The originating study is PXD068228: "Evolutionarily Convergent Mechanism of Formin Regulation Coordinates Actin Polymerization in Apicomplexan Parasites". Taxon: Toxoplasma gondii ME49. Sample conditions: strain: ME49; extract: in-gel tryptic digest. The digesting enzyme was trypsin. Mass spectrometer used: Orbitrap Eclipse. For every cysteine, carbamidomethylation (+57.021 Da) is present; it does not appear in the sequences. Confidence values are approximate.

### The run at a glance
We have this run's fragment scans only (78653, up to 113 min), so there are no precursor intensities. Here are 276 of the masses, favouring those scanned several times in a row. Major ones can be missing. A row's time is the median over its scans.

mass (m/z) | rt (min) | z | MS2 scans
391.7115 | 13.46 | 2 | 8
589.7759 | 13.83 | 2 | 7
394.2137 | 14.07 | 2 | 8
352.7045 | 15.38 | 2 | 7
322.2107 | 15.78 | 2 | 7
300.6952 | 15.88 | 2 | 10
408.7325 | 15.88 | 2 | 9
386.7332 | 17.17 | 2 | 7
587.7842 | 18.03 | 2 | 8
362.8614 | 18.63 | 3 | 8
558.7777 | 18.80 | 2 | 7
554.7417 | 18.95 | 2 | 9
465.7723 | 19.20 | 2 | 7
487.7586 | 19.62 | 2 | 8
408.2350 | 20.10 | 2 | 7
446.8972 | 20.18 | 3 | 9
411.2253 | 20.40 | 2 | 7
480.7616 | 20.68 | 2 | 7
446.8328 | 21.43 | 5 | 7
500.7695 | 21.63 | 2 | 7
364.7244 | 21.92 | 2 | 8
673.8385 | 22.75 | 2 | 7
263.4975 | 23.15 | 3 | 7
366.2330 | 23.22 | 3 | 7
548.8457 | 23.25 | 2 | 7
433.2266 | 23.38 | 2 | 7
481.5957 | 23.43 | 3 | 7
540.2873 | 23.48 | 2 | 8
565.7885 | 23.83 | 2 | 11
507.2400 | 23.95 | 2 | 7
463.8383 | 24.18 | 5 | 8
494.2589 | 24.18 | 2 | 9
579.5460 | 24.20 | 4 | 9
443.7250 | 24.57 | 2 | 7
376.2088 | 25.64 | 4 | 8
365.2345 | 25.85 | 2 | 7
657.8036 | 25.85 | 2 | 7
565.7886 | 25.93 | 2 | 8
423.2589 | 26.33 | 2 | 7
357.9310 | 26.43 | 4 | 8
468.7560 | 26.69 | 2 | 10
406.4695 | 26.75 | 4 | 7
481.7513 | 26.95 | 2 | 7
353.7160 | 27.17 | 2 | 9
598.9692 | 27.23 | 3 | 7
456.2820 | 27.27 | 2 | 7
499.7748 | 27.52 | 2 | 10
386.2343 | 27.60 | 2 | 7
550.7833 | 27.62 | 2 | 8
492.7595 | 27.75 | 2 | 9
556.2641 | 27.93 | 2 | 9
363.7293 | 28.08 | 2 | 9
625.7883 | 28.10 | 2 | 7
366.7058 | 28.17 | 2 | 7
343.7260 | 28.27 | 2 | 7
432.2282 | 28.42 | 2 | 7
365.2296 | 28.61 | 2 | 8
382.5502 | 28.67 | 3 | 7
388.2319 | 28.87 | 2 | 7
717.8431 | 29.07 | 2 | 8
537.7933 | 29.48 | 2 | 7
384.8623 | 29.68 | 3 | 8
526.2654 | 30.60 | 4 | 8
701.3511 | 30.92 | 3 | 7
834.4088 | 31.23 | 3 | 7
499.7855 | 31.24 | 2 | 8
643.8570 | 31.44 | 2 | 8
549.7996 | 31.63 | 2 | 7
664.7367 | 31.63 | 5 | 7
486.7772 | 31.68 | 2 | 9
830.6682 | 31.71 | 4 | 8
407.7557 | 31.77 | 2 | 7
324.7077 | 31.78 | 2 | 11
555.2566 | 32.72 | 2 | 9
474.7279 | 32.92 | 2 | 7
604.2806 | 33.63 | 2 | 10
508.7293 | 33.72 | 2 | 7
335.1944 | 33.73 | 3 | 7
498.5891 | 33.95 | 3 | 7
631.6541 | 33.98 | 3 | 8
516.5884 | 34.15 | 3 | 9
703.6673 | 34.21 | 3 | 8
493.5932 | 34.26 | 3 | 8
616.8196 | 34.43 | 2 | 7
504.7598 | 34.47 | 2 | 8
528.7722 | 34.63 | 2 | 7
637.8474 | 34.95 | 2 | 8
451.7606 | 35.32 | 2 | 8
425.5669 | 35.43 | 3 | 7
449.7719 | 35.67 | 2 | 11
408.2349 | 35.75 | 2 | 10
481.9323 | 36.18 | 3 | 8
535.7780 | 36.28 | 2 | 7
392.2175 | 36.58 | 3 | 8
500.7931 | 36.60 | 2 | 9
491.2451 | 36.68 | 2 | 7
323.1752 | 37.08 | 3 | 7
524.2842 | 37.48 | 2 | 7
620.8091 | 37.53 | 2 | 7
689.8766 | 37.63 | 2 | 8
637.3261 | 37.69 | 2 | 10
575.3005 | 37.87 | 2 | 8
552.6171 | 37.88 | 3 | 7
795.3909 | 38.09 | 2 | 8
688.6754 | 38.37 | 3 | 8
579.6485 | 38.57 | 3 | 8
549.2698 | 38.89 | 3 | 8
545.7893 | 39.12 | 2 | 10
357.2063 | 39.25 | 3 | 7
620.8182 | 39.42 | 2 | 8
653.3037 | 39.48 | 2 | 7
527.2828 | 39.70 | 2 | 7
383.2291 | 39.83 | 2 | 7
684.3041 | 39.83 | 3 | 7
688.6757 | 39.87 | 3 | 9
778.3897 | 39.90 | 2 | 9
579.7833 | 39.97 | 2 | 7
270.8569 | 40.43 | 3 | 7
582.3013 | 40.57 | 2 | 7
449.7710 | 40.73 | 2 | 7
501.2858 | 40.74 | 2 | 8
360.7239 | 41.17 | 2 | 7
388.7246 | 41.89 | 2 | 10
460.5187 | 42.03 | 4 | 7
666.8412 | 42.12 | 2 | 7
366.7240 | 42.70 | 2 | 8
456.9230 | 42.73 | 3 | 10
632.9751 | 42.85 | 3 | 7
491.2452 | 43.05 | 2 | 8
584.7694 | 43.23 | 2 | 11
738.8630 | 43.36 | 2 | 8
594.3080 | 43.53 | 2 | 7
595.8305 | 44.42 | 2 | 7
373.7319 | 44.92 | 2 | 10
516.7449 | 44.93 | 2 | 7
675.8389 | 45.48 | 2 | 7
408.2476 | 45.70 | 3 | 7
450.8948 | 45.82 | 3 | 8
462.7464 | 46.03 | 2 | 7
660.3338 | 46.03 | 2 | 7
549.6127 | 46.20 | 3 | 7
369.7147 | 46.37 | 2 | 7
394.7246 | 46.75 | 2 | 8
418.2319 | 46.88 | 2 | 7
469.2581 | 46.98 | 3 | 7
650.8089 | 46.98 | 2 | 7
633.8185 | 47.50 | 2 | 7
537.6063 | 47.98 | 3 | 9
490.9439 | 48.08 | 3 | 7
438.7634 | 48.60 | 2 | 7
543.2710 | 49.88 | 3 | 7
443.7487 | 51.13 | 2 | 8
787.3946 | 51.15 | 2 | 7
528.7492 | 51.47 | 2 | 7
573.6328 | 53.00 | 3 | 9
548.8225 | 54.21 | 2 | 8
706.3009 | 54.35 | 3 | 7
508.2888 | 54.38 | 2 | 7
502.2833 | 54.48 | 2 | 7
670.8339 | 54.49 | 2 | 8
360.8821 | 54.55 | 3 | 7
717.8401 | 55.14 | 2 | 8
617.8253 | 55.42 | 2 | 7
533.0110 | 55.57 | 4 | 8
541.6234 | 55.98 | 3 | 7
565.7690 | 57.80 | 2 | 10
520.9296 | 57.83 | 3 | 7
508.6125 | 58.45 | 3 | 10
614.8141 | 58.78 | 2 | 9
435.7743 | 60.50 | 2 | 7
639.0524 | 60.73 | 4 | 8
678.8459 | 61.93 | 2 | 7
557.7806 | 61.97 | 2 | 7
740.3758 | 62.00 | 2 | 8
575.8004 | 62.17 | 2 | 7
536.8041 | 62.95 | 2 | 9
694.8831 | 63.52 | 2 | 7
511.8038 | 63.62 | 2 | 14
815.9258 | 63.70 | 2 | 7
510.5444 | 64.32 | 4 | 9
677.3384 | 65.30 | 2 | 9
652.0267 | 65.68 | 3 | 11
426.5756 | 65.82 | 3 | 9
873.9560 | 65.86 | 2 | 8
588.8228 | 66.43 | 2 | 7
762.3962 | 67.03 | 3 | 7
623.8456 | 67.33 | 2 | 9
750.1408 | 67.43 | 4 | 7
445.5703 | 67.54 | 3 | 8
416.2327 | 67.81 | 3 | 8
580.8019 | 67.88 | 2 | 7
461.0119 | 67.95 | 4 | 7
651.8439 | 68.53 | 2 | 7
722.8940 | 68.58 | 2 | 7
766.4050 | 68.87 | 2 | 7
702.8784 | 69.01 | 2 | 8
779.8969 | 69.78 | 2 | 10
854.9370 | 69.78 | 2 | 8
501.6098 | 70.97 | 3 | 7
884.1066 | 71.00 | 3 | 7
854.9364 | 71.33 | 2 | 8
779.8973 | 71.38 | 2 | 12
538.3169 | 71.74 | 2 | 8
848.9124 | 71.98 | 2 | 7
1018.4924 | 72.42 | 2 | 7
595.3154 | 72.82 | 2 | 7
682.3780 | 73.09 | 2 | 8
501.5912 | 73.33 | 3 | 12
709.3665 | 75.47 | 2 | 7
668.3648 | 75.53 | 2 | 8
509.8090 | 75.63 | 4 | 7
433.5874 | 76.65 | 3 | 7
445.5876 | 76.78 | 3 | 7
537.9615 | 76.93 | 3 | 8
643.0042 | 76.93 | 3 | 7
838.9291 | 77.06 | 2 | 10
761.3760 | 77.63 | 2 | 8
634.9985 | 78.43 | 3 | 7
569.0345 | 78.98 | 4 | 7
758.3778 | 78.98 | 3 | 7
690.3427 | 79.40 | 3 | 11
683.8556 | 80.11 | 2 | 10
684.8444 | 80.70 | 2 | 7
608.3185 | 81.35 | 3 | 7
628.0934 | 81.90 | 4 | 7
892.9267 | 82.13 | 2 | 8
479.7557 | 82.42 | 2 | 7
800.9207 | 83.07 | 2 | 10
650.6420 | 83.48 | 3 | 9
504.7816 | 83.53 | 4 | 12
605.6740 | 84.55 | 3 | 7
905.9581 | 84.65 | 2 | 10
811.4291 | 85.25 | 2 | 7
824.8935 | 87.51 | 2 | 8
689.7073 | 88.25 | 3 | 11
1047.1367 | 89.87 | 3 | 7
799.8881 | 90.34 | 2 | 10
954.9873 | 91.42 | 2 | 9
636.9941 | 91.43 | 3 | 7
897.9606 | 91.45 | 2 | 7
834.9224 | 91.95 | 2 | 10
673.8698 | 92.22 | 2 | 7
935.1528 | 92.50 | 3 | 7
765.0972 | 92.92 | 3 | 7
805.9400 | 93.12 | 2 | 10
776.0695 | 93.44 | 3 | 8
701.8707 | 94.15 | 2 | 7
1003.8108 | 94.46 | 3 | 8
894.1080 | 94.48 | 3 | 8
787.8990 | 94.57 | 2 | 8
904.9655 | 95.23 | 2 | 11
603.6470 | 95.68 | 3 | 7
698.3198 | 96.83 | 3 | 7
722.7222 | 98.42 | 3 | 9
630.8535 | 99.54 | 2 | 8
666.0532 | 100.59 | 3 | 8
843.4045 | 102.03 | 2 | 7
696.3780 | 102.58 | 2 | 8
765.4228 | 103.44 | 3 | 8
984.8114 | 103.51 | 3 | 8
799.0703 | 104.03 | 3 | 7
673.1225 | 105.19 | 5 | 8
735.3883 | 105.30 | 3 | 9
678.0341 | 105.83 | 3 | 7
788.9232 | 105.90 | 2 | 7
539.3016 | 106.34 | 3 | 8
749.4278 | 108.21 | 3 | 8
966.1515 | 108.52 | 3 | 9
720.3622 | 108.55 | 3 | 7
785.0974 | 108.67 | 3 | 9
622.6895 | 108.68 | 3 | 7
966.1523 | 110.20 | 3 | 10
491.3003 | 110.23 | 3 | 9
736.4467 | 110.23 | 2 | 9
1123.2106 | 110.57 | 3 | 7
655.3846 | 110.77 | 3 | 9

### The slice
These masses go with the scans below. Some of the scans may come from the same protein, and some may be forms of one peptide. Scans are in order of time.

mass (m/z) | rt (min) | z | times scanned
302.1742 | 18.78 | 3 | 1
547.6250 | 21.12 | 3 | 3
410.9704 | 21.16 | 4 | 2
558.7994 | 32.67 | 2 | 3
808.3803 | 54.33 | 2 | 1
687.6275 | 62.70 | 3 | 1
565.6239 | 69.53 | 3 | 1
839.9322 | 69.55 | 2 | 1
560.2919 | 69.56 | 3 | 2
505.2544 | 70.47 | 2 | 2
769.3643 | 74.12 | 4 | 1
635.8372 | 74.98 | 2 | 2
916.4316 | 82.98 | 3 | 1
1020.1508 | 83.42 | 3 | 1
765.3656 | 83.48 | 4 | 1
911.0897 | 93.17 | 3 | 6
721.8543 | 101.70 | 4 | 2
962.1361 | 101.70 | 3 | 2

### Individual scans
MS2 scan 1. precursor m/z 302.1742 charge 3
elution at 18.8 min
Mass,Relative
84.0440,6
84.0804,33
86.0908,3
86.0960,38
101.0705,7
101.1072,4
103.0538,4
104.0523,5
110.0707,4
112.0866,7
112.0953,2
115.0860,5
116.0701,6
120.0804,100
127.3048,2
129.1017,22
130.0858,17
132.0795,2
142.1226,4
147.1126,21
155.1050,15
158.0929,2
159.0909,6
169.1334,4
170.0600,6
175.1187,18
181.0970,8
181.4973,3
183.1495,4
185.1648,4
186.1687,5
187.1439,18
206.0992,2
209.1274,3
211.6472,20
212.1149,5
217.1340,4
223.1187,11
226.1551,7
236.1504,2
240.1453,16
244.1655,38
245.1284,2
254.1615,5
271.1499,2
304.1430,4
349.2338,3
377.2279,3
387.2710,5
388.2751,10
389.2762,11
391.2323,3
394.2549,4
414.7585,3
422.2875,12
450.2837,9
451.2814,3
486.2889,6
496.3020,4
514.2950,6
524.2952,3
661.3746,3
Marked peaks: {"imm. F": 120.0804, "y2": 244.1655, "imm. L/I": 86.0960, "imm. K-NH3": 84.0804, "y1-H2O": 129.1017, "y1": 147.1126, "y1-NH3": 130.0858, "b2-CH4SO": 240.1453, "b4-CH4SO": 450.2837, "y2-H2O": 226.1551, "imm. R-NH3": 112.0866, "imm. M": 104.0523, "imm. K": 101.1072, "b2": 304.1430, "y3": 391.2323}
Peptide: M[+15.9949]RPLFPK 55%; else other 45%
From: Kinesin heavy chain, putative (TGME49_273560, A0A125YU28), if the peptide is right

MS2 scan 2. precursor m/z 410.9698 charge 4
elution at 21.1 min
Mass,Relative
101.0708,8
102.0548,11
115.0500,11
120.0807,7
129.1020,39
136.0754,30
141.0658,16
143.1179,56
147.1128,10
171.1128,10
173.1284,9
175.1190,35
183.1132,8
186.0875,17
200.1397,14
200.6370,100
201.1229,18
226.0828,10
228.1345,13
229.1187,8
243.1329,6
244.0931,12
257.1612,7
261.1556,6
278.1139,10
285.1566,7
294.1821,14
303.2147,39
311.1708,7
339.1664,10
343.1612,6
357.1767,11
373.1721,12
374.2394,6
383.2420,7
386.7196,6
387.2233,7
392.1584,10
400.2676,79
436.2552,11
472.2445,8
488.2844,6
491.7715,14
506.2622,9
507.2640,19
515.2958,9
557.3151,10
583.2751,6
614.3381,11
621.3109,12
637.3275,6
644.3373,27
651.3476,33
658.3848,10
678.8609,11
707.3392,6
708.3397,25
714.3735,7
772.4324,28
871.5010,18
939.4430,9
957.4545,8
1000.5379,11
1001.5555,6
Marked peaks: {"y3(2+)": 200.6370, "y3": 400.2676, "internal-AV-CO": 143.1179, "y2": 303.2147, "y1": 175.1190, "y6": 772.4324, "y5": 644.3373, "internal-VE-CO": 201.1229, "y7": 871.5010, "b3": 186.0875, "internal-NL-CO": 200.1397, "y8-H2O(2+)": 491.7715, "internal-NL": 228.1345, "b12(2+)": 621.3109, "internal-KED": 373.1721, "internal-EN": 244.0931, "b2": 115.0500, "y10(2+)": 614.3381, "y8": 1000.5379, "y11(2+)": 678.8609, "internal-ENL": 357.1767, "y7(2+)": 436.2552, "imm. E": 102.0548, "y9(2+)": 557.3151, "internal-ENL-H2O": 339.1664, "internal-AV": 171.1128, "internal-EN-H2O": 226.0828, "y4": 515.2958, "internal-VE": 229.1187, "internal-VKED": 472.2445, "b4": 285.1566, "a4": 257.1612, "y3-NH3": 383.2420, "internal-VEN": 343.1612, "internal-LE": 243.1329, "y6(2+)": 386.7196}
Peptide: GGAVENLEVKEDPKR 99%
From: Kinesin heavy chain, putative (TGME49_273560, A0A125YU28)

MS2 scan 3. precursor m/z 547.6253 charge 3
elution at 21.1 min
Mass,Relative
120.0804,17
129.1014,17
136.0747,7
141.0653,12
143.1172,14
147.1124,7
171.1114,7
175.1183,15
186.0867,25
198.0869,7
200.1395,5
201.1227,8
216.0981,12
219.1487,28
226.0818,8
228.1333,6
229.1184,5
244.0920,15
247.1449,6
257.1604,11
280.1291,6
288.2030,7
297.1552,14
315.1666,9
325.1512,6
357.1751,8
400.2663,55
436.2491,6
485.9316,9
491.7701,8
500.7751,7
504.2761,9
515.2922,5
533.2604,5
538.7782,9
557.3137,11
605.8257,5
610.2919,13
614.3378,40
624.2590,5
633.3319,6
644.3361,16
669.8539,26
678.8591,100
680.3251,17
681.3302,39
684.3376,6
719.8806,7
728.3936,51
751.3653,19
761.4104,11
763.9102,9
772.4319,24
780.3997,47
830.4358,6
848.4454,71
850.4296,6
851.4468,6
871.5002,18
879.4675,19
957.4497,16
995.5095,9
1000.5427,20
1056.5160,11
The same neutral mass as scan 2, in a different charge state and at about the same time. The peaks in common include that scan's y5, y6, y7, y7(2+), y8, y9(2+), y10(2+) and y11(2+).
Marked peaks: {"y11(2+)": 678.8591, "y3": 400.2663, "y12(2+)": 728.3936, "y10(2+)": 614.3378, "y11-H2O(2+)": 669.8539, "b3": 186.0867, "y6": 772.4319, "y8": 1000.5427, "y7": 871.5002, "y5": 644.3361, "internal-EN": 244.0920, "y1": 175.1183, "internal-AV-CO": 143.1172, "internal-EN-CO": 216.0981, "y9(2+)": 557.3137, "y12(3+)": 485.9316, "y13(2+)": 763.9102, "internal-ENL": 357.1751, "internal-EN-H2O": 226.0818, "y8-H2O(2+)": 491.7701, "internal-VE-CO": 201.1227, "internal-AV": 171.1114, "y8(2+)": 500.7751, "y12-NH3(2+)": 719.8806, "y7(2+)": 436.2491, "internal-NL": 228.1333, "internal-NL-CO": 200.1395, "internal-VE": 229.1184, "y4": 515.2922, "y10-NH3(2+)": 605.8257}
Peptide: GGAVENLEVKEDPKR 99%
From: Kinesin heavy chain, putative (TGME49_273560, A0A125YU28)
Likely co-fragmented peptide: VFSGTVATGQK [z=2] - y1 147.1124, b2 247.1449, y5 504.2761, y8 761.4104, y9 848.4454, y10 995.5095

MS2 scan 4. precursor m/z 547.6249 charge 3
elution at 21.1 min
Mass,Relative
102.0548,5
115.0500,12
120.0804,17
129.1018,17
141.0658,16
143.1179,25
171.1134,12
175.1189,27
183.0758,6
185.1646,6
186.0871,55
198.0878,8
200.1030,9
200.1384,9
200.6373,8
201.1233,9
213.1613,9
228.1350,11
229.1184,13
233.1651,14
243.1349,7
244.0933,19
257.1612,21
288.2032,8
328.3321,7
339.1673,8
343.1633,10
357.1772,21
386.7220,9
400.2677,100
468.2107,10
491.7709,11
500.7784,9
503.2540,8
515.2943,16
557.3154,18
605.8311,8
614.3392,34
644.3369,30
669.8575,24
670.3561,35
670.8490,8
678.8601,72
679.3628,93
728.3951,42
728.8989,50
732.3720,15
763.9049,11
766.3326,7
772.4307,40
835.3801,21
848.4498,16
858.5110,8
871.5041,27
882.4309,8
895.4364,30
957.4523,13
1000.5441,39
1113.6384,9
Same precursor as scan 3 and at about the same time. The peaks in common include that scan's y7, y8, y8(2+), y9(2+), y10(2+), y11(2+), y12(2+) and y13(2+).
Marked peaks: {"y3": 400.2677, "y11(2+) isotope": 679.3628, "y11(2+)": 678.8601, "b3": 186.0871, "y12(2+) isotope": 728.8989, "y12(2+)": 728.3951, "y6": 772.4307, "y8": 1000.5441, "y11-H2O(2+) isotope": 670.3561, "y10(2+)": 614.3392, "y5": 644.3369, "y1": 175.1189, "y7": 871.5041, "internal-AV-CO": 143.1179, "y11-H2O(2+)": 669.8575, "internal-ENL": 357.1772, "internal-EN": 244.0933, "y9(2+)": 557.3154, "y4": 515.2943, "internal-VE": 229.1184, "internal-AV": 171.1134, "b2": 115.0500, "y8-H2O(2+)": 491.7709, "internal-NL": 228.1350, "y13(2+)": 763.9049, "internal-VEN": 343.1633, "y9": 1113.6384, "internal-VE-CO": 201.1233, "internal-NL-CO": 200.1384, "y8(2+)": 500.7784, "y6(2+)": 386.7220, "y10-NH3(2+)": 605.8311, "internal-ENL-H2O": 339.1673, "y3(2+)": 200.6373, "internal-LE": 243.1349, "imm. E": 102.0548}
Peptide: GGAVENLEVKEDPKR 99%
From: Kinesin heavy chain, putative (TGME49_273560, A0A125YU28)

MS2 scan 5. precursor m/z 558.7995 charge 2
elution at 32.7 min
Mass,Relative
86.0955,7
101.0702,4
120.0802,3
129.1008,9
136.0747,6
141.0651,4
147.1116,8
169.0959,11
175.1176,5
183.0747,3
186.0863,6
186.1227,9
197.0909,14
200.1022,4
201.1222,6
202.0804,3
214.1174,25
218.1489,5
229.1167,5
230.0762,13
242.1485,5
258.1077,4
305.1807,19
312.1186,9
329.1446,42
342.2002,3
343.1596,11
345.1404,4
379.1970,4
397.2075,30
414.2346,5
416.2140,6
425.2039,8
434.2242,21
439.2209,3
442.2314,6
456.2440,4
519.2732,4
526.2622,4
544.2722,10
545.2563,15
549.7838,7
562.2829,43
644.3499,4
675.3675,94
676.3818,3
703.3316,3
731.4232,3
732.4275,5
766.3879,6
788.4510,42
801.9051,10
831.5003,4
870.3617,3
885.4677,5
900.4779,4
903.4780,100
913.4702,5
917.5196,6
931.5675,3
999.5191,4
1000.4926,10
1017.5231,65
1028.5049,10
Marked peaks: {"y8": 903.4780, "y6": 675.3675, "y9": 1017.5231, "y5": 562.2829, "y7": 788.4510, "b3": 329.1446, "b2": 214.1174, "y4": 434.2242, "y3": 305.1807, "y5-NH3": 545.2563, "b2-NH3": 197.0909, "internal-ND": 230.0762, "internal-NDL": 343.1596, "y9-NH3": 1000.4926, "y5-H2O": 544.2722, "b3-NH3": 312.1186, "a2": 186.1227, "y1-H2O": 129.1008, "y1": 147.1116, "b4-NH3": 425.2039, "precursor-H2O(2+)": 549.7838, "imm. L/I": 86.0955, "y4-H2O": 416.2140, "y2-NH3": 201.1222, "b4": 442.2314, "y2": 218.1489, "internal-DL": 229.1167, "a4": 414.2346, "internal-LQ": 242.1485, "y8-H2O": 885.4677, "internal-QE": 258.1077, "internal-QES": 345.1404, "internal-NDLL": 456.2440, "y9-H2O": 999.5191, "imm. Q": 101.0702, "internal-DLL": 342.2002, "internal-ND-CO": 202.0804}
Peptide: VNDLLQESAK 99%
From: Kinesin heavy chain, putative (TGME49_273560, A0A125YU28)

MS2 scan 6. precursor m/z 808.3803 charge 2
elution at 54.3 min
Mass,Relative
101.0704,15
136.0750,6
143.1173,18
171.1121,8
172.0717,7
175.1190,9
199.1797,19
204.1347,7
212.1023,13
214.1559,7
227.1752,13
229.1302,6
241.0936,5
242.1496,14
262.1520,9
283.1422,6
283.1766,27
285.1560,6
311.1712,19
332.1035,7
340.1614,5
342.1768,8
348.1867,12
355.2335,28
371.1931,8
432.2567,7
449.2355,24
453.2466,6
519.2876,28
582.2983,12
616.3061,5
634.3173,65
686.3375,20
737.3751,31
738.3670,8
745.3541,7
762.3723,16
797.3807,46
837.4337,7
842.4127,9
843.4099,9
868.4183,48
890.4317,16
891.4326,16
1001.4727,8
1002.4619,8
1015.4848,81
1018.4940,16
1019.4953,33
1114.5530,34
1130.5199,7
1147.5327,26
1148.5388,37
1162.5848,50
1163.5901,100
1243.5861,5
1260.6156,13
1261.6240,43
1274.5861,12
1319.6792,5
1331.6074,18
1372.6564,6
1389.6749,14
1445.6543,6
Marked peaks: {"y10": 1015.4848, "y7": 634.3173, "y9": 868.4183, "y8": 797.3807, "y11": 1114.5530, "y5": 449.2355, "a2": 143.1173, "y13": 1331.6074, "imm. Q": 101.0704, "y4": 348.1867, "y12": 1274.5861, "b2": 171.1121, "b4": 342.1768, "y2": 204.1347, "internal-NGC": 332.1035, "b3": 285.1560, "y14": 1445.6543, "imm. Y": 136.0750, "y7-H2O": 616.3061}
Peptide: GINGCVFAYGQTGSGK 99%
From: Kinesin heavy chain, putative (TGME49_273560, A0A125YU28)

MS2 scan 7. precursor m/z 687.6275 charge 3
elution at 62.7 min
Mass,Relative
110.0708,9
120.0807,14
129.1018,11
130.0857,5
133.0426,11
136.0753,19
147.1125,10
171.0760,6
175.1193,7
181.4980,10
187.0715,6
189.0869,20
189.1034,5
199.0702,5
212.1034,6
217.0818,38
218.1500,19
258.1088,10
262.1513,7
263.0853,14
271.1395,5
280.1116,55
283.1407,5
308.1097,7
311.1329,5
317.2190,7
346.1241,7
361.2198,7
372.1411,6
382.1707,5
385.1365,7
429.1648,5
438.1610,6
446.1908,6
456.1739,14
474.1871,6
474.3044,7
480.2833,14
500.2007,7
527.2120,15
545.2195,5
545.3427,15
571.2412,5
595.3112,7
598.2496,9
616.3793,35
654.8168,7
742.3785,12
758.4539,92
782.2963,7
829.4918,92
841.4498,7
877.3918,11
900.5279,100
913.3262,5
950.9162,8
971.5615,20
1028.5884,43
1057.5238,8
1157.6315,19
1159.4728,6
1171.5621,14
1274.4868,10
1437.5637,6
Marked peaks: {"a2": 280.1116, "y2": 218.1500, "imm. Y": 136.0753, "imm. F": 120.0807, "y4": 480.2833, "y10": 1171.5621, "y6": 742.3785, "a1": 133.0426, "y15(2+)": 877.3918, "y1-H2O": 129.1018, "y1": 147.1125, "imm. H": 110.0708, "y9": 1057.5238, "y16(2+)": 950.9162, "y7": 841.4498, "b13-H2O(2+)": 782.2963, "y11(2+)": 654.8168, "y5": 595.3112, "b2": 308.1097, "y3": 317.2190, "y1-NH3": 130.0857}
Peptide: CFDDNTHNSEVFDYVAK 99%
From: Kinesin heavy chain, putative (TGME49_273560, A0A125YU28)
Likely co-fragmented peptide: SEEGAAAAAAALVSR [z=2] - y1 175.1193, b2 217.0818, y2 262.1513, b3 346.1241, y3 361.2198, b5 474.1871, y4 474.3044, b6 545.2195, y5 545.3427, y6 616.3793, y8 758.4539, y9 829.4918, y10 900.5279, y11 971.5615, y12 1028.5884, y13 1157.6315

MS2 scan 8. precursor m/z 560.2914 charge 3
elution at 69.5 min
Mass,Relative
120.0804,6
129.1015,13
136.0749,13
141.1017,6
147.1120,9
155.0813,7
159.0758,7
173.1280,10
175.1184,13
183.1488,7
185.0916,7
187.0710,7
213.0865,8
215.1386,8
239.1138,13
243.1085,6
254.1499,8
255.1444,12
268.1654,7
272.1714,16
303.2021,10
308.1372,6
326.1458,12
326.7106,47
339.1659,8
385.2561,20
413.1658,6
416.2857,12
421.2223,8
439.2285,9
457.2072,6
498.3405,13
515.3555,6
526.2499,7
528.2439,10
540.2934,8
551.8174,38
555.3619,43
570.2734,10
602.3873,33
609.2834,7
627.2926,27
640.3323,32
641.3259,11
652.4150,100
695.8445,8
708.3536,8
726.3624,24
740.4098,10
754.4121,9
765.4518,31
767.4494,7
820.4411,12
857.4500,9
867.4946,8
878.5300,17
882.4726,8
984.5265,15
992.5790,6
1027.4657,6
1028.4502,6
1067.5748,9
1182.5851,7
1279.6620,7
Marked peaks: {"y6": 652.4150, "y6(2+)": 326.7106, "y5": 555.3619, "b6": 627.2926, "b7": 726.3624, "y3": 385.2561, "y2": 272.1714, "y1": 175.1184, "b2": 239.1138, "y4": 498.3405, "b3": 326.1458, "y2-NH3": 255.1444, "b5": 570.2734, "b4": 439.2285, "b7-H2O": 708.3536, "internal-DP": 213.0865, "y8": 882.4726, "b4-H2O": 421.2223, "internal-AD": 187.0710, "b6-H2O": 609.2834, "internal-AD-CO": 159.0758, "internal-PG": 155.0813, "internal-DP-CO": 185.0916, "internal-PGI": 268.1654, "y7": 767.4494, "b3-H2O": 308.1372}
Peptide: THSIMGVADDPGILPR 99%
From: Kinesin heavy chain, putative (TGME49_273560, A0A125YU28)
Likely co-fragmented peptide: QNLYSVLGVK [z=2] - y1 147.1120, b2 243.1085, y3 303.2021, y4 416.2857, y5 515.3555, y6 602.3873, y7 765.4518, y8 878.5300, y9 992.5790

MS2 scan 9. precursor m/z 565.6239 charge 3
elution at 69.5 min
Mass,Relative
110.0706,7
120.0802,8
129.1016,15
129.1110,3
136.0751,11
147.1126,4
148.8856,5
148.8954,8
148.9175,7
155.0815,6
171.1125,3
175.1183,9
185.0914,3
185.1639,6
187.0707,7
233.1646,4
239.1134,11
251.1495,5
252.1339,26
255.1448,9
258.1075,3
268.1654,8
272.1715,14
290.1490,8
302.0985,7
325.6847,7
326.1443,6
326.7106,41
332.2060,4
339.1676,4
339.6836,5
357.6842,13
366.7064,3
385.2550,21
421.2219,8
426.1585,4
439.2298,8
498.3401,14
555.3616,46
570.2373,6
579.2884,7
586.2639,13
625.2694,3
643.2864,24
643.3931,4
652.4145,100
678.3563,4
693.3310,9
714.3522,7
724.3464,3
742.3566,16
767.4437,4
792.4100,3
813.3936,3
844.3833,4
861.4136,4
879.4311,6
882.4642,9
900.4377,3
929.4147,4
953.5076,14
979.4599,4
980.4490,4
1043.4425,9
Compared with scan 8, the neutral mass is about 16.00 Da heavier. Shared peaks include that scan's y2, y3, y4, y5, y6, y6(2+), y7 and y8. Shifted by that mass: scan 8's b5 to 586.2639, b6 to 643.2864, b7 to 742.3566.
Marked peaks: {"y6": 652.4145, "y5": 555.3616, "y6(2+)": 326.7106, "b6": 643.2864, "y3": 385.2550, "b7": 742.3566, "y9": 953.5076, "y2": 272.1715, "y4": 498.3401, "b5": 586.2639, "b2": 239.1134, "b10": 1043.4425, "y1": 175.1183, "y8": 882.4642, "y2-NH3": 255.1448, "b4-H2O": 421.2219, "internal-PGI": 268.1654, "b4": 439.2298, "internal-ADD": 302.0985, "imm. H": 110.0706, "b6-CH4SO": 579.2884, "internal-AD": 187.0707, "b3": 326.1443, "internal-PG": 155.0815, "y7": 767.4437, "b7-CH4SO": 678.3563, "b7-H2O": 724.3464, "internal-VA": 171.1125, "b6-H2O": 625.2694, "b8": 813.3936}
Peptide: THSIM[+15.9949]GVADDPGILPR 99%
From: Kinesin heavy chain, putative (TGME49_273560, A0A125YU28)

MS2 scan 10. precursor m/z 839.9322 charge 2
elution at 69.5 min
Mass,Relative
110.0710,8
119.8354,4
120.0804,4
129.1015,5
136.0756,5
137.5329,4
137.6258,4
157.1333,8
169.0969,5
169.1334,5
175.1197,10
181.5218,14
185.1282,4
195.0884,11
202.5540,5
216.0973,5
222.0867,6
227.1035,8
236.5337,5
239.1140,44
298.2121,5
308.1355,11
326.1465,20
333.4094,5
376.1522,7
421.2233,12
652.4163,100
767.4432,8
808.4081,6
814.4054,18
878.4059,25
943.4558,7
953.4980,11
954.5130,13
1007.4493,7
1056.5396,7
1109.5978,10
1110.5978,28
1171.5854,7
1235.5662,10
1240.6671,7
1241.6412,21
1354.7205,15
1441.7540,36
The same neutral mass as scan 8, in a different charge state and at about the same time. Recurring here: that scan's b2, b3, y1, y6 and y7.
Marked peaks: {"y6": 652.4163, "b2": 239.1140, "b3": 326.1465, "b4-H2O": 421.2233, "b3-H2O": 308.1355, "y1": 175.1197, "y11": 1109.5978, "imm. H": 110.0710, "y7": 767.4432}
Peptide: THSIMGVADDPGILPR 90%
From: Kinesin heavy chain, putative (TGME49_273560, A0A125YU28)
Likely co-fragmented peptide: AILM[+15.9949]DLEPGTM[+15.9949]DSVR [z=2] - b2 185.1282, b3 298.2121, y8 878.4059, y9 1007.4493, y11 1235.5662

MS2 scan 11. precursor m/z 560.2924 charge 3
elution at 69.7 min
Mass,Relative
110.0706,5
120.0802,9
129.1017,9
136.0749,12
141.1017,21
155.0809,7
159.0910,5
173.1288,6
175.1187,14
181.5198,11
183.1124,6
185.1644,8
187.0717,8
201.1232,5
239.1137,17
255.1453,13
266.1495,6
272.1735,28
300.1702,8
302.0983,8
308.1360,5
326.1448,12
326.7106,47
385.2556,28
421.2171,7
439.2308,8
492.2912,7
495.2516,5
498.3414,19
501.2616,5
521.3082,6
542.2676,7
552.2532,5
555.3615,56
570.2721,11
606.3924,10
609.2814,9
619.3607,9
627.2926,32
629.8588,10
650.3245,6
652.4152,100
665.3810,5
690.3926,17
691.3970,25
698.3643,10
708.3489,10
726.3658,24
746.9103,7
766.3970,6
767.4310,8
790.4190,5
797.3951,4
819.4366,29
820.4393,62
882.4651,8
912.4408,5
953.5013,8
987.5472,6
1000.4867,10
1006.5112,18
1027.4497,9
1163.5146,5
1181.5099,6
The same precursor as scan 8 and at about the same time. Recurring here: scan 8's y1, y2, y3, y4, y5, y6, y6(2+) and y8.
Marked peaks: {"y6": 652.4152, "y5": 555.3615, "y6(2+)": 326.7106, "b6": 627.2926, "y2": 272.1735, "y3": 385.2556, "b7": 726.3658, "y4": 498.3414, "b2": 239.1137, "y1": 175.1187, "y2-NH3": 255.1453, "b3": 326.1448, "b5": 570.2721, "b7-H2O": 708.3489, "a7": 698.3643, "b10": 1027.4497, "b6-H2O": 609.2814, "y8": 882.4651, "y7": 767.4310, "internal-AD": 187.0717, "b4": 439.2308, "internal-ADD": 302.0983, "y9": 953.5013, "b4-H2O": 421.2171, "internal-PG": 155.0809, "internal-SI-H2O": 183.1124, "b12": 1181.5099, "internal-SI-CO": 173.1288, "b3-H2O": 308.1360, "imm. H": 110.0706, "b5-H2O": 552.2532, "internal-SI": 201.1232, "b12-H2O": 1163.5146, "b8": 797.3951}
Peptide: THSIMGVADDPGILPR 99%
From: Kinesin heavy chain, putative (TGME49_273560, A0A125YU28)

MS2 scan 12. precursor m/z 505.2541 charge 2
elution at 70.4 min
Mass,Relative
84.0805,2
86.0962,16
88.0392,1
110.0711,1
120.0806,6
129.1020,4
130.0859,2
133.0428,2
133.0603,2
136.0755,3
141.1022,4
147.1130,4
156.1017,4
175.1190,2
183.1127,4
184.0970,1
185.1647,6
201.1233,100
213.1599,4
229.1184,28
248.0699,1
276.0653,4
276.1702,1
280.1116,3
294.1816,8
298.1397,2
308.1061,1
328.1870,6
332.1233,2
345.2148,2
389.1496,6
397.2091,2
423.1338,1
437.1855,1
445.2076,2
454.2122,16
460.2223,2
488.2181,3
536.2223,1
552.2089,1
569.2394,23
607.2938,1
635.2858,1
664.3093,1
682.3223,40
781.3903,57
Marked peaks: {"a2": 201.1233, "y6": 781.3903, "y5": 682.3223, "b2": 229.1184, "y4": 569.2394, "y3": 454.2122, "imm. L/I": 86.0962, "y2": 294.1816, "b3": 328.1870, "internal-LDC": 389.1496, "internal-IV-CO": 185.1647, "imm. F": 120.0806, "internal-DC": 276.0653, "y1-H2O": 129.1020, "internal-IV": 213.1599, "y1": 147.1130, "internal-VLDC": 488.2181, "internal-CF-CO": 280.1116, "imm. C(cam)": 133.0428, "imm. K-NH3": 84.0805, "y1-NH3": 130.0859, "y2-H2O": 276.1702, "internal-DCF": 423.1338, "a1": 88.0392, "y4-NH3": 552.2089, "internal-CF": 308.1061, "internal-DC-CO": 248.0699, "y3-NH3": 437.1855, "y5-H2O": 664.3093}
Peptide: DIVLDCFK 99%
From: Kinesin heavy chain, putative (TGME49_273560, A0A125YU28)

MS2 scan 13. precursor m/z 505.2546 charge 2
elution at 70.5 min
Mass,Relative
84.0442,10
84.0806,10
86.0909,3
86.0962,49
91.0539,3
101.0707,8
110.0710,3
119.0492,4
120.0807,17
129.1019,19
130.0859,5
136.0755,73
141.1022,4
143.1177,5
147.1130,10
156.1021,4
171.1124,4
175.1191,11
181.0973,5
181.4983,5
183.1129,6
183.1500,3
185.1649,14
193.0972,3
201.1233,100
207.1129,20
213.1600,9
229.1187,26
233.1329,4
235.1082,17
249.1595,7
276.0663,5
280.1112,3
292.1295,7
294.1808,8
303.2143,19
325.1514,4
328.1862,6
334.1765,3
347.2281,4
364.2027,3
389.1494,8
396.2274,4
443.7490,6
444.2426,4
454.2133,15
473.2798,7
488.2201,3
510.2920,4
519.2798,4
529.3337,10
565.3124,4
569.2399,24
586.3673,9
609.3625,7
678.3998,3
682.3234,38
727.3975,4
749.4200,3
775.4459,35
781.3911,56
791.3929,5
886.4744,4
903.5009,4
Same precursor as scan 12 and at about the same time. Shared peaks include scan 12's b2, b3, y1, y2, y3, y4, y5 and y6.
Marked peaks: {"a2": 201.1233, "y6": 781.3911, "imm. L/I": 86.0962, "y5": 682.3234, "b2": 229.1187, "y4": 569.2399, "y1-H2O": 129.1019, "imm. F": 120.0807, "y3": 454.2133, "internal-IV-CO": 185.1649, "y1": 147.1130, "imm. K-NH3": 84.0806, "internal-IV": 213.1600, "y2": 294.1808, "internal-LDC": 389.1494, "b3": 328.1862, "y1-NH3": 130.0859, "internal-DC": 276.0663, "internal-VLDC": 488.2201}
Peptide: DIVLDCFK 99%
From: Kinesin heavy chain, putative (TGME49_273560, A0A125YU28)

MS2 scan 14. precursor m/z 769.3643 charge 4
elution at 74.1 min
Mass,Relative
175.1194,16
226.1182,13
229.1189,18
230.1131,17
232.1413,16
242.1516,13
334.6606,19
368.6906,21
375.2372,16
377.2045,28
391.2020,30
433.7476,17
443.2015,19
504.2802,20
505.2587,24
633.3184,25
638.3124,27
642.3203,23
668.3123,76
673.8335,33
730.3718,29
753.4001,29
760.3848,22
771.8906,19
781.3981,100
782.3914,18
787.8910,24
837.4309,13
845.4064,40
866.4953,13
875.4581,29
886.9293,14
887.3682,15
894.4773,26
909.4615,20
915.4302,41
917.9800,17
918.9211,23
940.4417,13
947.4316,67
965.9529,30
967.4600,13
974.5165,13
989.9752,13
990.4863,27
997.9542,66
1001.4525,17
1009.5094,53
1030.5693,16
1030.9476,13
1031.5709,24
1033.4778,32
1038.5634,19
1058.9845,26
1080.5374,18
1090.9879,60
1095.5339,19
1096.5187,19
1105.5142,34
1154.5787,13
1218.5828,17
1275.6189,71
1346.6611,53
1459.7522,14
Marked peaks: {"b8": 781.3981, "b7": 668.3123, "y11": 1275.6189, "y17(2+)": 947.4316, "y18(2+)": 997.9542, "y20(2+)": 1090.9879, "b10": 1009.5094, "y12": 1346.6611, "y17-CH4SO(2+)": 915.4302, "y15(2+)": 845.4064, "y9": 1105.5142, "y12(2+)": 673.8335, "y19(2+)": 1033.4778, "y18-CH4SO(2+)": 965.9529, "b8(2+)": 391.2020, "y7": 875.4581, "a8": 753.4001, "y13(2+)": 730.3718, "y11(2+)": 638.3124, "y8": 990.4863, "y20-CH4SO(2+)": 1058.9845, "b9": 894.4773, "y5": 633.3184, "b10(2+)": 505.2587, "y14(2+)": 787.8910, "y16(2+)": 918.9211, "y4": 504.2802, "b4": 443.2015, "b7(2+)": 334.6606, "b11": 1080.5374, "internal-LD": 229.1189, "internal-ATG": 230.1131, "y1": 175.1194, "y3": 375.2372, "y13": 1459.7522, "internal-PGA": 226.1182, "internal-GAL": 242.1516}
Peptide: GNRDPGALLDATGM[+15.9949]DDLAGLDDNKEESIR 99%
From: Kinesin heavy chain, putative (TGME49_273560, A0A125YU28)

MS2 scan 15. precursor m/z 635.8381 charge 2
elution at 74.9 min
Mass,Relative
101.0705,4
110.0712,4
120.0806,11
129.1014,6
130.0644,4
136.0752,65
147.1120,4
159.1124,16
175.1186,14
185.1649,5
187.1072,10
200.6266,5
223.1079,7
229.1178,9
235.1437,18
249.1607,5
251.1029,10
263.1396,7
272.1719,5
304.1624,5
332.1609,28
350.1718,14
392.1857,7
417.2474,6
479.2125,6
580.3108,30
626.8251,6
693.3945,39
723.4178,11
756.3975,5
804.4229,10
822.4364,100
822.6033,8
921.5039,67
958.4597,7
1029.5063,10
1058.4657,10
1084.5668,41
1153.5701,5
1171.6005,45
Marked peaks: {"y6": 822.4364, "y7": 921.5039, "imm. Y": 136.0752, "y9": 1171.6005, "y8": 1084.5668, "y5": 693.3945, "y4": 580.3108, "b3-H2O": 332.1609, "internal-YV-CO": 235.1437, "a2": 159.1124, "y1": 175.1186, "b3": 350.1718, "y6-H2O": 804.4229, "internal-SY": 251.1029, "b2": 187.1072, "internal-VE": 229.1178, "internal-SY-CO": 223.1079, "internal-YV": 263.1396, "internal-SYVE": 479.2125, "y3": 417.2474, "y2": 304.1624}
Peptide: VSYVEIYLER 99%
From: Kinesin heavy chain, putative (TGME49_273560, A0A125YU28)

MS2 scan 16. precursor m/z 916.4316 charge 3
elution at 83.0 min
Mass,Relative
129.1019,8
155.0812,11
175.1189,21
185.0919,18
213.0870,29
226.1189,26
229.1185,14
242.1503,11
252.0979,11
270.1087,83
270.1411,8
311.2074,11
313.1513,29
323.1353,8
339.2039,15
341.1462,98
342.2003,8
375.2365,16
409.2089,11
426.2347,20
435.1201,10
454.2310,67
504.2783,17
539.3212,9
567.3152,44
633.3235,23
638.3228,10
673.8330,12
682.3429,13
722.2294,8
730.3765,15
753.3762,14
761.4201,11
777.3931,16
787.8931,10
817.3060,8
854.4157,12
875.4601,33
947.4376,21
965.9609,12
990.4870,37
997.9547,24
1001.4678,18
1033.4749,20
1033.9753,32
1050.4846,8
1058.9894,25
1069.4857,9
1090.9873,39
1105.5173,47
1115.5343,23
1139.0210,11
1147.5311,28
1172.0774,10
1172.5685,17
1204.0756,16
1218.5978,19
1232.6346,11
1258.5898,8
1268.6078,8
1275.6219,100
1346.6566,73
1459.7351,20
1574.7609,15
Against scan 14, the neutral mass is about 327.16 Da lighter. The peaks in common include that scan's y12(2+), y13, y13(2+), y14(2+), y17(2+), y18(2+), y19(2+) and y20(2+). Shifted by that mass: that scan's b8 to 454.2310 (b5 here), b9 to 567.3152 (b6 here), b10 to 682.3429 (b7 here), b11 to 753.3762 (b8 here).
Marked peaks: {"y11": 1275.6219, "b4": 341.1462, "b3": 270.1087, "y12": 1346.6566, "b5": 454.2310, "y9": 1105.5173, "b6": 567.3152, "y20(2+)": 1090.9873, "y8": 990.4870, "y7": 875.4601, "y19(2+) isotope": 1033.9753, "b2": 213.0870, "a4": 313.1513, "y21(2+)": 1147.5311, "internal-PGA": 226.1189, "y20-CH4SO(2+)": 1058.9894, "y18(2+)": 997.9547, "y21-CH4SO(2+)": 1115.5343, "y5": 633.3235, "y1": 175.1189, "y17(2+)": 947.4376, "a5": 426.2347, "y19(2+)": 1033.4749, "y13": 1459.7351, "y10": 1218.5978, "y19-CH4SO(2+)": 1001.4678, "a2": 185.0919, "y4": 504.2783, "y22(2+)": 1204.0756, "y3": 375.2365, "y14": 1574.7609, "internal-PGAL": 339.2039, "y13(2+)": 730.3765, "b8": 753.3762, "internal-LD": 229.1185, "b7": 682.3429, "y18-CH4SO(2+)": 965.9609, "y12(2+)": 673.8330, "y6": 761.4201, "y21-NH3(2+)": 1139.0210, "internal-GAL": 242.1503, "b3-H2O": 252.0979, "internal-PG": 155.0812, "y22-CH4SO(2+)": 1172.0774, "y14(2+)": 787.8931, "internal-GM[+15.9949]DD": 435.1201, "a6": 539.3212, "y11-NH3": 1258.5898, "b4-H2O": 323.1353, "internal-LLD": 342.2003}
Peptide: DPGALLDATGM[+15.9949]DDLAGLDDNKEESIR 99%
From: Kinesin heavy chain, putative (TGME49_273560, A0A125YU28)

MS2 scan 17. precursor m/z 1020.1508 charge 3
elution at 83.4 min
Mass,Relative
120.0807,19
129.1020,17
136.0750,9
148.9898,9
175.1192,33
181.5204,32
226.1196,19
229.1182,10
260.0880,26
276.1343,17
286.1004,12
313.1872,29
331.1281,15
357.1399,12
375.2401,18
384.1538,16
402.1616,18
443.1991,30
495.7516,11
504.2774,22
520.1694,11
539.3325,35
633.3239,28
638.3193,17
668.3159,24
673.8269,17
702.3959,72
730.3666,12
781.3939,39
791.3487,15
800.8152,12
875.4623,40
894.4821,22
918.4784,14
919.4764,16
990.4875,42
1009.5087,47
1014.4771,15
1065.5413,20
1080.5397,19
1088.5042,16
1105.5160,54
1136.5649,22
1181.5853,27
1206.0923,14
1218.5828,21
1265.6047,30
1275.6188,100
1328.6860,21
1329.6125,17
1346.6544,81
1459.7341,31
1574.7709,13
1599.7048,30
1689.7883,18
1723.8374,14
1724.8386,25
Against scan 14, the neutral mass is about 16.00 Da lighter. Shared peaks include scan 14's y8, y9, y11, y11(2+), y12, y12(2+), y13 and y13(2+).
Marked peaks: {"y11": 1275.6188, "y12": 1346.6544, "y9": 1105.5160, "b10": 1009.5087, "y8": 990.4875, "y7": 875.4623, "b8": 781.3939, "y1": 175.1192, "y13": 1459.7341, "b16": 1599.7048, "b4": 443.1991, "y5": 633.3239, "b12": 1181.5853, "b7": 668.3159, "y4": 504.2774, "b9": 894.4821, "y10": 1218.5828, "internal-PGA": 226.1196, "b11": 1080.5397, "y15": 1689.7883, "y3": 375.2401, "y11(2+)": 638.3193, "y12(2+)": 673.8269, "y12-NH3": 1329.6125, "y9-NH3": 1088.5042, "precursor-NH3(3+)": 1014.4771, "b16-H2O(2+)": 791.3487, "y14": 1574.7709, "y13(2+)": 730.3666, "y8(2+)": 495.7516, "internal-LD": 229.1182}
Peptide: GNRDPGALLDATGMDDLAGLDDNKEESIR 99%
From: Kinesin heavy chain, putative (TGME49_273560, A0A125YU28)

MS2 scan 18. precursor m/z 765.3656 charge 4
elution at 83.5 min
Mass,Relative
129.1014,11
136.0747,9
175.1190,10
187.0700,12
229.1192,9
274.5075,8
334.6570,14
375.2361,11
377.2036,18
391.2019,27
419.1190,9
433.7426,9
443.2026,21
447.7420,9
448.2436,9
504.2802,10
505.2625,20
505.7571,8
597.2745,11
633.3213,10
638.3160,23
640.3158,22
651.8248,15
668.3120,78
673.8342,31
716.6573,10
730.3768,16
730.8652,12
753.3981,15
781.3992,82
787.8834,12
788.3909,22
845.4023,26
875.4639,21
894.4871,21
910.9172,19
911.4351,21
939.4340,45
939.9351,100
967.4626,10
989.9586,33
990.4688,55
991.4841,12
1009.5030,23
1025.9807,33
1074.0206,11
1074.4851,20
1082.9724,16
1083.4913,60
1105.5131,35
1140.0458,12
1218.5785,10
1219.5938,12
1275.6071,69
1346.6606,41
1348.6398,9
Same neutral mass as scan 17, at another charge and at about the same time. Shared peaks include that scan's y8, y9, y10, y11, y11(2+), y12, y12(2+) and y13(2+).
Marked peaks: {"y17(2+) isotope": 939.9351, "b8": 781.3992, "b7": 668.3120, "y11": 1275.6071, "b22-H2O(2+)": 1083.4913, "y8": 990.4688, "y17(2+)": 939.4340, "y12": 1346.6606, "y9": 1105.5131, "y18(2+)": 989.9586, "b21-H2O(2+)": 1025.9807, "y12(2+)": 673.8342, "b8(2+)": 391.2019, "y15(2+)": 845.4023, "b10": 1009.5030, "y11(2+)": 638.3160, "a7": 640.3158, "y14(2+) isotope": 788.3909, "y7": 875.4639, "b9": 894.4871, "b4": 443.2026, "b10(2+)": 505.2625, "y20-NH3(2+)": 1074.4851, "y16(2+)": 910.9172, "y13(2+)": 730.3768, "y20(2+)": 1082.9724, "a8": 753.3981, "b7(2+)": 334.6570, "y14(2+)": 787.8834, "internal-DA": 187.0700, "b10-H2O": 991.4841, "y3": 375.2361, "b6": 597.2745, "y4": 504.2802, "y5": 633.3213, "y10": 1218.5785, "y1": 175.1190, "internal-LD": 229.1192, "b9(2+) isotope": 448.2436, "b9(2+)": 447.7420}
Peptide: GNRDPGALLDATGMDDLAGLDDNKEESIR 99%
From: Kinesin heavy chain, putative (TGME49_273560, A0A125YU28)

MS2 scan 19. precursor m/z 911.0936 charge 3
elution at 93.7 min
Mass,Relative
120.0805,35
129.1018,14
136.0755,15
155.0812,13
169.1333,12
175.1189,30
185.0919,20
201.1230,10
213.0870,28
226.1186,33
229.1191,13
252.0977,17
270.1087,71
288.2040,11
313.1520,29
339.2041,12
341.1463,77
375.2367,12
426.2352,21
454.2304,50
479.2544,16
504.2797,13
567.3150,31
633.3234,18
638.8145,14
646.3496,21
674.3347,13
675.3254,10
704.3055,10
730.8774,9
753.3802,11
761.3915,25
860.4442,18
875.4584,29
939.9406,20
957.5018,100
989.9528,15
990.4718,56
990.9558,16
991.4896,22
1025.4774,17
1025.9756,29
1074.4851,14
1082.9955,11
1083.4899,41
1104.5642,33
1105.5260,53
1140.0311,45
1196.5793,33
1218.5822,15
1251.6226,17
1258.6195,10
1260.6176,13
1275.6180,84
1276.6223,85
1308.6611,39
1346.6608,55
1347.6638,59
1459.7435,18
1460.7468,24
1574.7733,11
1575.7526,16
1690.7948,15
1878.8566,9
Against scan 16, this peptide measures about 16.01 Da lighter. Shared peaks include that scan's y4, y5, y7, y9, y11, y12, y13 and y14. Shifted by that mass, divided by the ion's charge: scan 16's y18(2+) to 989.9528, y19(2+) to 1025.4774, y20(2+) to 1082.9955.
Marked peaks: {"y11 isotope": 1276.6223, "y11": 1275.6180, "b4": 341.1463, "b3": 270.1087, "y12 isotope": 1347.6638, "y12": 1346.6608, "y9": 1105.5260, "b5": 454.2304, "internal-PGA": 226.1186, "b6": 567.3150, "y1": 175.1189, "y19(2+) isotope": 1025.9756, "y7": 875.4584, "a4": 313.1520, "b2": 213.0870, "y13 isotope": 1460.7468, "a5": 426.2352, "a2": 185.0919, "y13": 1459.7435, "y5": 633.3234, "y19(2+)": 1025.4774, "b3-H2O": 252.0977, "y18(2+)": 989.9528, "y20-NH3(2+)": 1074.4851, "internal-PG": 155.0812, "y4": 504.2797, "internal-LD": 229.1191, "internal-PGAL": 339.2041, "y3": 375.2367, "y2": 288.2040, "b8": 753.3802, "y20(2+)": 1082.9955, "y14": 1574.7733, "internal-SI": 201.1230}
Peptide: DPGALLDATGMDDLAGLDDNKEESIR 99%
From: Kinesin heavy chain, putative (TGME49_273560, A0A125YU28)
Likely co-fragmented peptide: ATVANM[+15.9949]APEYGATMGFFPVDEQTLR [z=3] - y5 646.3496, y7 860.4442, y8 957.5018, y9 1104.5642, y11 1308.6611

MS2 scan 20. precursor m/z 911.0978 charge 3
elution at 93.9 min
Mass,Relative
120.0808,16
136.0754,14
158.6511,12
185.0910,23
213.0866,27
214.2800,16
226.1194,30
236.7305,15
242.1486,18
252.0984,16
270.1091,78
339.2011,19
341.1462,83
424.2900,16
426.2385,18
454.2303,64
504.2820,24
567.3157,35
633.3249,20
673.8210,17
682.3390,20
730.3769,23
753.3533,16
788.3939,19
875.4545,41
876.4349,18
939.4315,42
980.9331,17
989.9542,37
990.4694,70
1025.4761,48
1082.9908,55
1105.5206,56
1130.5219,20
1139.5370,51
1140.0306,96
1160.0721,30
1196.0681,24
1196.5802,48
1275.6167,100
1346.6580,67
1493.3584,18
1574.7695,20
Same precursor as scan 19 and at about the same time. Recurring here: that scan's y7, y9, y11, y12, y14, y18(2+), y19(2+) and y20(2+).
Marked peaks: {"y11": 1275.6167, "y21(2+) isotope": 1140.0306, "b4": 341.1462, "b3": 270.1091, "y8": 990.4694, "y12": 1346.6580, "b5": 454.2303, "y9": 1105.5206, "y20(2+)": 1082.9908, "y21(2+)": 1139.5370, "y19(2+)": 1025.4761, "y22(2+) isotope": 1196.5802, "y17(2+)": 939.4315, "y7": 875.4545, "y18(2+)": 989.9542, "b6": 567.3157, "internal-PGA": 226.1194, "b2": 213.0866, "y22(2+)": 1196.0681, "y4": 504.2820, "a2": 185.0910, "y13(2+)": 730.3769, "y14": 1574.7695, "y5": 633.3249, "b7": 682.3390, "y21-H2O(2+)": 1130.5219, "internal-PGAL": 339.2011, "a5": 426.2385, "internal-GAL": 242.1486, "y18-H2O(2+)": 980.9331, "y12(2+)": 673.8210, "b3-H2O": 252.0984}
Peptide: DPGALLDATGMDDLAGLDDNKEESIR 99%
From: Kinesin heavy chain, putative (TGME49_273560, A0A125YU28)

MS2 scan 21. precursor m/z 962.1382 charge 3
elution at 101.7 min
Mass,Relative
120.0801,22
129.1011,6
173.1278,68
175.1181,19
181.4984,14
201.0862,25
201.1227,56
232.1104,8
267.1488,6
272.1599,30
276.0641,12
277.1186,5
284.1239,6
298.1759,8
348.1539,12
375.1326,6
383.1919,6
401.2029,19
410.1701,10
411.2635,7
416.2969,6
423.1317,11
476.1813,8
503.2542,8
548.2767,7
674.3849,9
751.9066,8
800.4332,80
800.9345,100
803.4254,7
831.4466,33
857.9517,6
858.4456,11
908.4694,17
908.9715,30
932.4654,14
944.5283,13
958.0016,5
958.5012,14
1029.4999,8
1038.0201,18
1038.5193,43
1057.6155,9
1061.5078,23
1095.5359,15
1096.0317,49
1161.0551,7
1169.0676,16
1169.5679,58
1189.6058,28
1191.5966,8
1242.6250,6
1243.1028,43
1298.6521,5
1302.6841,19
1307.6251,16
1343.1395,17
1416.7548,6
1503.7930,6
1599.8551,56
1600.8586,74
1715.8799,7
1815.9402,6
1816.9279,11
Marked peaks: {"y13(2+) isotope": 800.9345, "y13(2+)": 800.4332, "y13 isotope": 1600.8586, "a2": 173.1278, "b2": 201.1227, "y13": 1599.8551, "y17(2+) isotope": 1038.5193, "y15(2+) isotope": 908.9715, "b3": 272.1599, "y9": 1189.6058, "internal-AE": 201.0862, "y8": 1061.5078, "imm. F": 120.0801, "b4": 401.2029, "y1": 175.1181, "y10": 1302.6841, "y17(2+)": 1038.0201, "y15(2+)": 908.4694, "y19(2+)": 1169.0676, "y18(2+)": 1095.5359, "y7": 932.4654, "internal-AEF": 348.1539, "internal-DC": 276.0641, "internal-FDC": 423.1317, "y14(2+) isotope": 858.4456, "internal-FFD": 410.1701, "y5": 674.3849, "y12(2+)": 751.9066, "internal-PSL": 298.1759, "internal-DCVT": 476.1813, "y17-NH3(2+)": 1029.4999, "y6": 803.4254, "b5": 548.2767, "y15": 1815.9402, "internal-DCV": 375.1326, "b4-H2O": 383.1919, "y14(2+)": 857.9517, "y3": 416.2969, "y16(2+)": 958.0016, "internal-EF": 277.1186}
Peptide: SLAEFFDCVTDPSLLKEEEEELKR 99%
From: Kinesin heavy chain, putative (TGME49_273560, A0A125YU28)

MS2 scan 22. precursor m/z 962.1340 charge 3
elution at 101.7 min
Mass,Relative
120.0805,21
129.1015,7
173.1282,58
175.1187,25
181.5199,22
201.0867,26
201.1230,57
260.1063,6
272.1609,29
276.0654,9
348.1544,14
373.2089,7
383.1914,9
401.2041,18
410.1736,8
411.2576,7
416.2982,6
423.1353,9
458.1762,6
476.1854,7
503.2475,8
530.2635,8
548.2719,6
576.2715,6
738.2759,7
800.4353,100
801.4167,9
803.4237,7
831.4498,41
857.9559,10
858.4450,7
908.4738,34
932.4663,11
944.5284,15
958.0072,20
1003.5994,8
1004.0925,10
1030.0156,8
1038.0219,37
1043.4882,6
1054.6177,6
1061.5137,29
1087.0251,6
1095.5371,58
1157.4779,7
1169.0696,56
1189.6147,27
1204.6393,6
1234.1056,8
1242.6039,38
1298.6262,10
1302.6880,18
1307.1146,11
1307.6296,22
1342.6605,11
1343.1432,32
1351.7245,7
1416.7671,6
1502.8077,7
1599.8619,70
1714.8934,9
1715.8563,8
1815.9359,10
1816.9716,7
Same precursor as scan 21 and at about the same time. The peaks in common include scan 21's y13(2+), y14(2+), y15, y15(2+), y16(2+), y17(2+), y18(2+) and y19(2+).
Marked peaks: {"y13(2+)": 800.4353, "y13": 1599.8619, "y18(2+)": 1095.5371, "a2": 173.1282, "b2": 201.1230, "y19(2+)": 1169.0696, "y20(2+)": 1242.6039, "y17(2+)": 1038.0219, "y15(2+)": 908.4738, "b3": 272.1609, "y8": 1061.5137, "y9": 1189.6147, "internal-AE": 201.0867, "y1": 175.1187, "imm. F": 120.0805, "y16(2+)": 958.0072, "b4": 401.2041, "y10": 1302.6880, "internal-AEF": 348.1544, "y21(2+)": 1307.1146, "y7": 932.4663, "y15": 1815.9359, "y14(2+)": 857.9559, "y14": 1714.8934, "internal-FDC": 423.1353, "b4-H2O": 383.1914, "internal-DC": 276.0654, "b5-H2O": 530.2635, "internal-FFD": 410.1736, "a4": 373.2089, "y12": 1502.8077, "y6": 803.4237, "internal-PSLL": 411.2576, "internal-DCVT": 476.1854, "y3": 416.2982, "internal-CV": 260.1063, "b5": 548.2719, "y18-NH3(2+)": 1087.0251}
Peptide: SLAEFFDCVTDPSLLKEEEEELKR 99%
From: Kinesin heavy chain, putative (TGME49_273560, A0A125YU28)

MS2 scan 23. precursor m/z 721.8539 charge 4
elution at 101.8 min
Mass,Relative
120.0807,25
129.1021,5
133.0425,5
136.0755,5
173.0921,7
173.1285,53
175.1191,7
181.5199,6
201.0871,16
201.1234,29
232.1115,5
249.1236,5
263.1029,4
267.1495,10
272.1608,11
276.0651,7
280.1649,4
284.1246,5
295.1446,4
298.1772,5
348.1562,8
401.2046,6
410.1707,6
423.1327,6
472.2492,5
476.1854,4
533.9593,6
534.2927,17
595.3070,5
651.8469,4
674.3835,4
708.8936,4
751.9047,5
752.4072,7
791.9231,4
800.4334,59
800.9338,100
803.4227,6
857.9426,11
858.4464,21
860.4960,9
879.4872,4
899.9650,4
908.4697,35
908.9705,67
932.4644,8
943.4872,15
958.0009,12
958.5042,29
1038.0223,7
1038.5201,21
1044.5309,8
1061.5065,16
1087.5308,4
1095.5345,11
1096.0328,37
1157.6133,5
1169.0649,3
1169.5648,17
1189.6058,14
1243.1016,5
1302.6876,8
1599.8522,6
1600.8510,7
Same neutral mass as scan 21, in a different charge state and at about the same time. Recurring here: that scan's y13, y13(2+), y14(2+), y15(2+), y16(2+), y17(2+), y18(2+) and y19(2+).
Marked peaks: {"y13(2+) isotope": 800.9338, "y15(2+) isotope": 908.9705, "y13(2+)": 800.4334, "a2": 173.1285, "y15(2+)": 908.4697, "b2": 201.1234, "imm. F": 120.0807, "y14(2+) isotope": 858.4464, "y8": 1061.5065, "internal-AE": 201.0871, "y9": 1189.6058, "y16(2+)": 958.0009, "b3": 272.1608, "y18(2+)": 1095.5345, "y14(2+)": 857.9426, "internal-FF-CO": 267.1495, "internal-AEF": 348.1562, "y10": 1302.6876, "y7": 932.4644, "y12(2+) isotope": 752.4072, "internal-AE-CO": 173.0921, "internal-DC": 276.0651, "y13 isotope": 1600.8510, "y1": 175.1191, "y17(2+)": 1038.0223, "y13(3+)": 533.9593, "y13": 1599.8522, "b4": 401.2046, "internal-FFD": 410.1707, "y6": 803.4227, "internal-FDC": 423.1327, "internal-PSL": 298.1772, "y12(2+)": 751.9047, "y9(2+)": 595.3070, "imm. C(cam)": 133.0425, "y15-NH3(2+)": 899.9650, "internal-FD": 263.1029, "y5": 674.3835, "internal-PSL-H2O": 280.1649, "y10(2+)": 651.8469, "y13-NH3(2+)": 791.9231, "internal-FF": 295.1446, "y19(2+)": 1169.0649}
Peptide: SLAEFFDCVTDPSLLKEEEEELKR 99%
From: Kinesin heavy chain, putative (TGME49_273560, A0A125YU28)

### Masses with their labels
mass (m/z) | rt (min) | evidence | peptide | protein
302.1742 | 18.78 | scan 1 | M[+15.9949]RPLFPK (uncertain) | Kinesin heavy chain, putative (A0A125YU28), if the peptide is right
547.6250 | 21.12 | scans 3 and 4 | GGAVENLEVKEDPKR | Kinesin heavy chain, putative (A0A125YU28)
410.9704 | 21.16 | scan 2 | GGAVENLEVKEDPKR | Kinesin heavy chain, putative (A0A125YU28)
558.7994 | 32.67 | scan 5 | VNDLLQESAK | Kinesin heavy chain, putative (A0A125YU28)
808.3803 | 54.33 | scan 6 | GINGCVFAYGQTGSGK | Kinesin heavy chain, putative (A0A125YU28)
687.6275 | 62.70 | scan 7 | CFDDNTHNSEVFDYVAK | Kinesin heavy chain, putative (A0A125YU28)
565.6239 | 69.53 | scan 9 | THSIM[+15.9949]GVADDPGILPR | Kinesin heavy chain, putative (A0A125YU28)
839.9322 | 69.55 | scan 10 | THSIMGVADDPGILPR | Kinesin heavy chain, putative (A0A125YU28)
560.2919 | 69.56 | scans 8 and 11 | THSIMGVADDPGILPR | Kinesin heavy chain, putative (A0A125YU28)
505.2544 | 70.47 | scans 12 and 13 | DIVLDCFK | Kinesin heavy chain, putative (A0A125YU28)
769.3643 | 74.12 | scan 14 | GNRDPGALLDATGM[+15.9949]DDLAGLDDNKEESIR | Kinesin heavy chain, putative (A0A125YU28)
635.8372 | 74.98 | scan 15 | VSYVEIYLER | Kinesin heavy chain, putative (A0A125YU28)
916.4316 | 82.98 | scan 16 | DPGALLDATGM[+15.9949]DDLAGLDDNKEESIR | Kinesin heavy chain, putative (A0A125YU28)
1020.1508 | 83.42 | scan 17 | GNRDPGALLDATGMDDLAGLDDNKEESIR | Kinesin heavy chain, putative (A0A125YU28)
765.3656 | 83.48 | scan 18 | GNRDPGALLDATGMDDLAGLDDNKEESIR | Kinesin heavy chain, putative (A0A125YU28)
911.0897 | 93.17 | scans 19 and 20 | DPGALLDATGMDDLAGLDDNKEESIR | Kinesin heavy chain, putative (A0A125YU28)
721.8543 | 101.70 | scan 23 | SLAEFFDCVTDPSLLKEEEEELKR | Kinesin heavy chain, putative (A0A125YU28)
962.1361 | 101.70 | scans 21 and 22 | SLAEFFDCVTDPSLLKEEEEELKR | Kinesin heavy chain, putative (A0A125YU28)

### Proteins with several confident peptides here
- Scans 2, 3, 4, 5, 6, 7, 8, 9, 10, 11, 12, 13, 14, 15, 16, 17, 18, 19, 20, 21, 22 and 23: 10 peptides of Kinesin heavy chain, putative (TGME49_273560, A0A125YU28). These scans cover residues 5-33, 112-192 and 221-255 of its 1641 residues. Scan 1 may belong here too.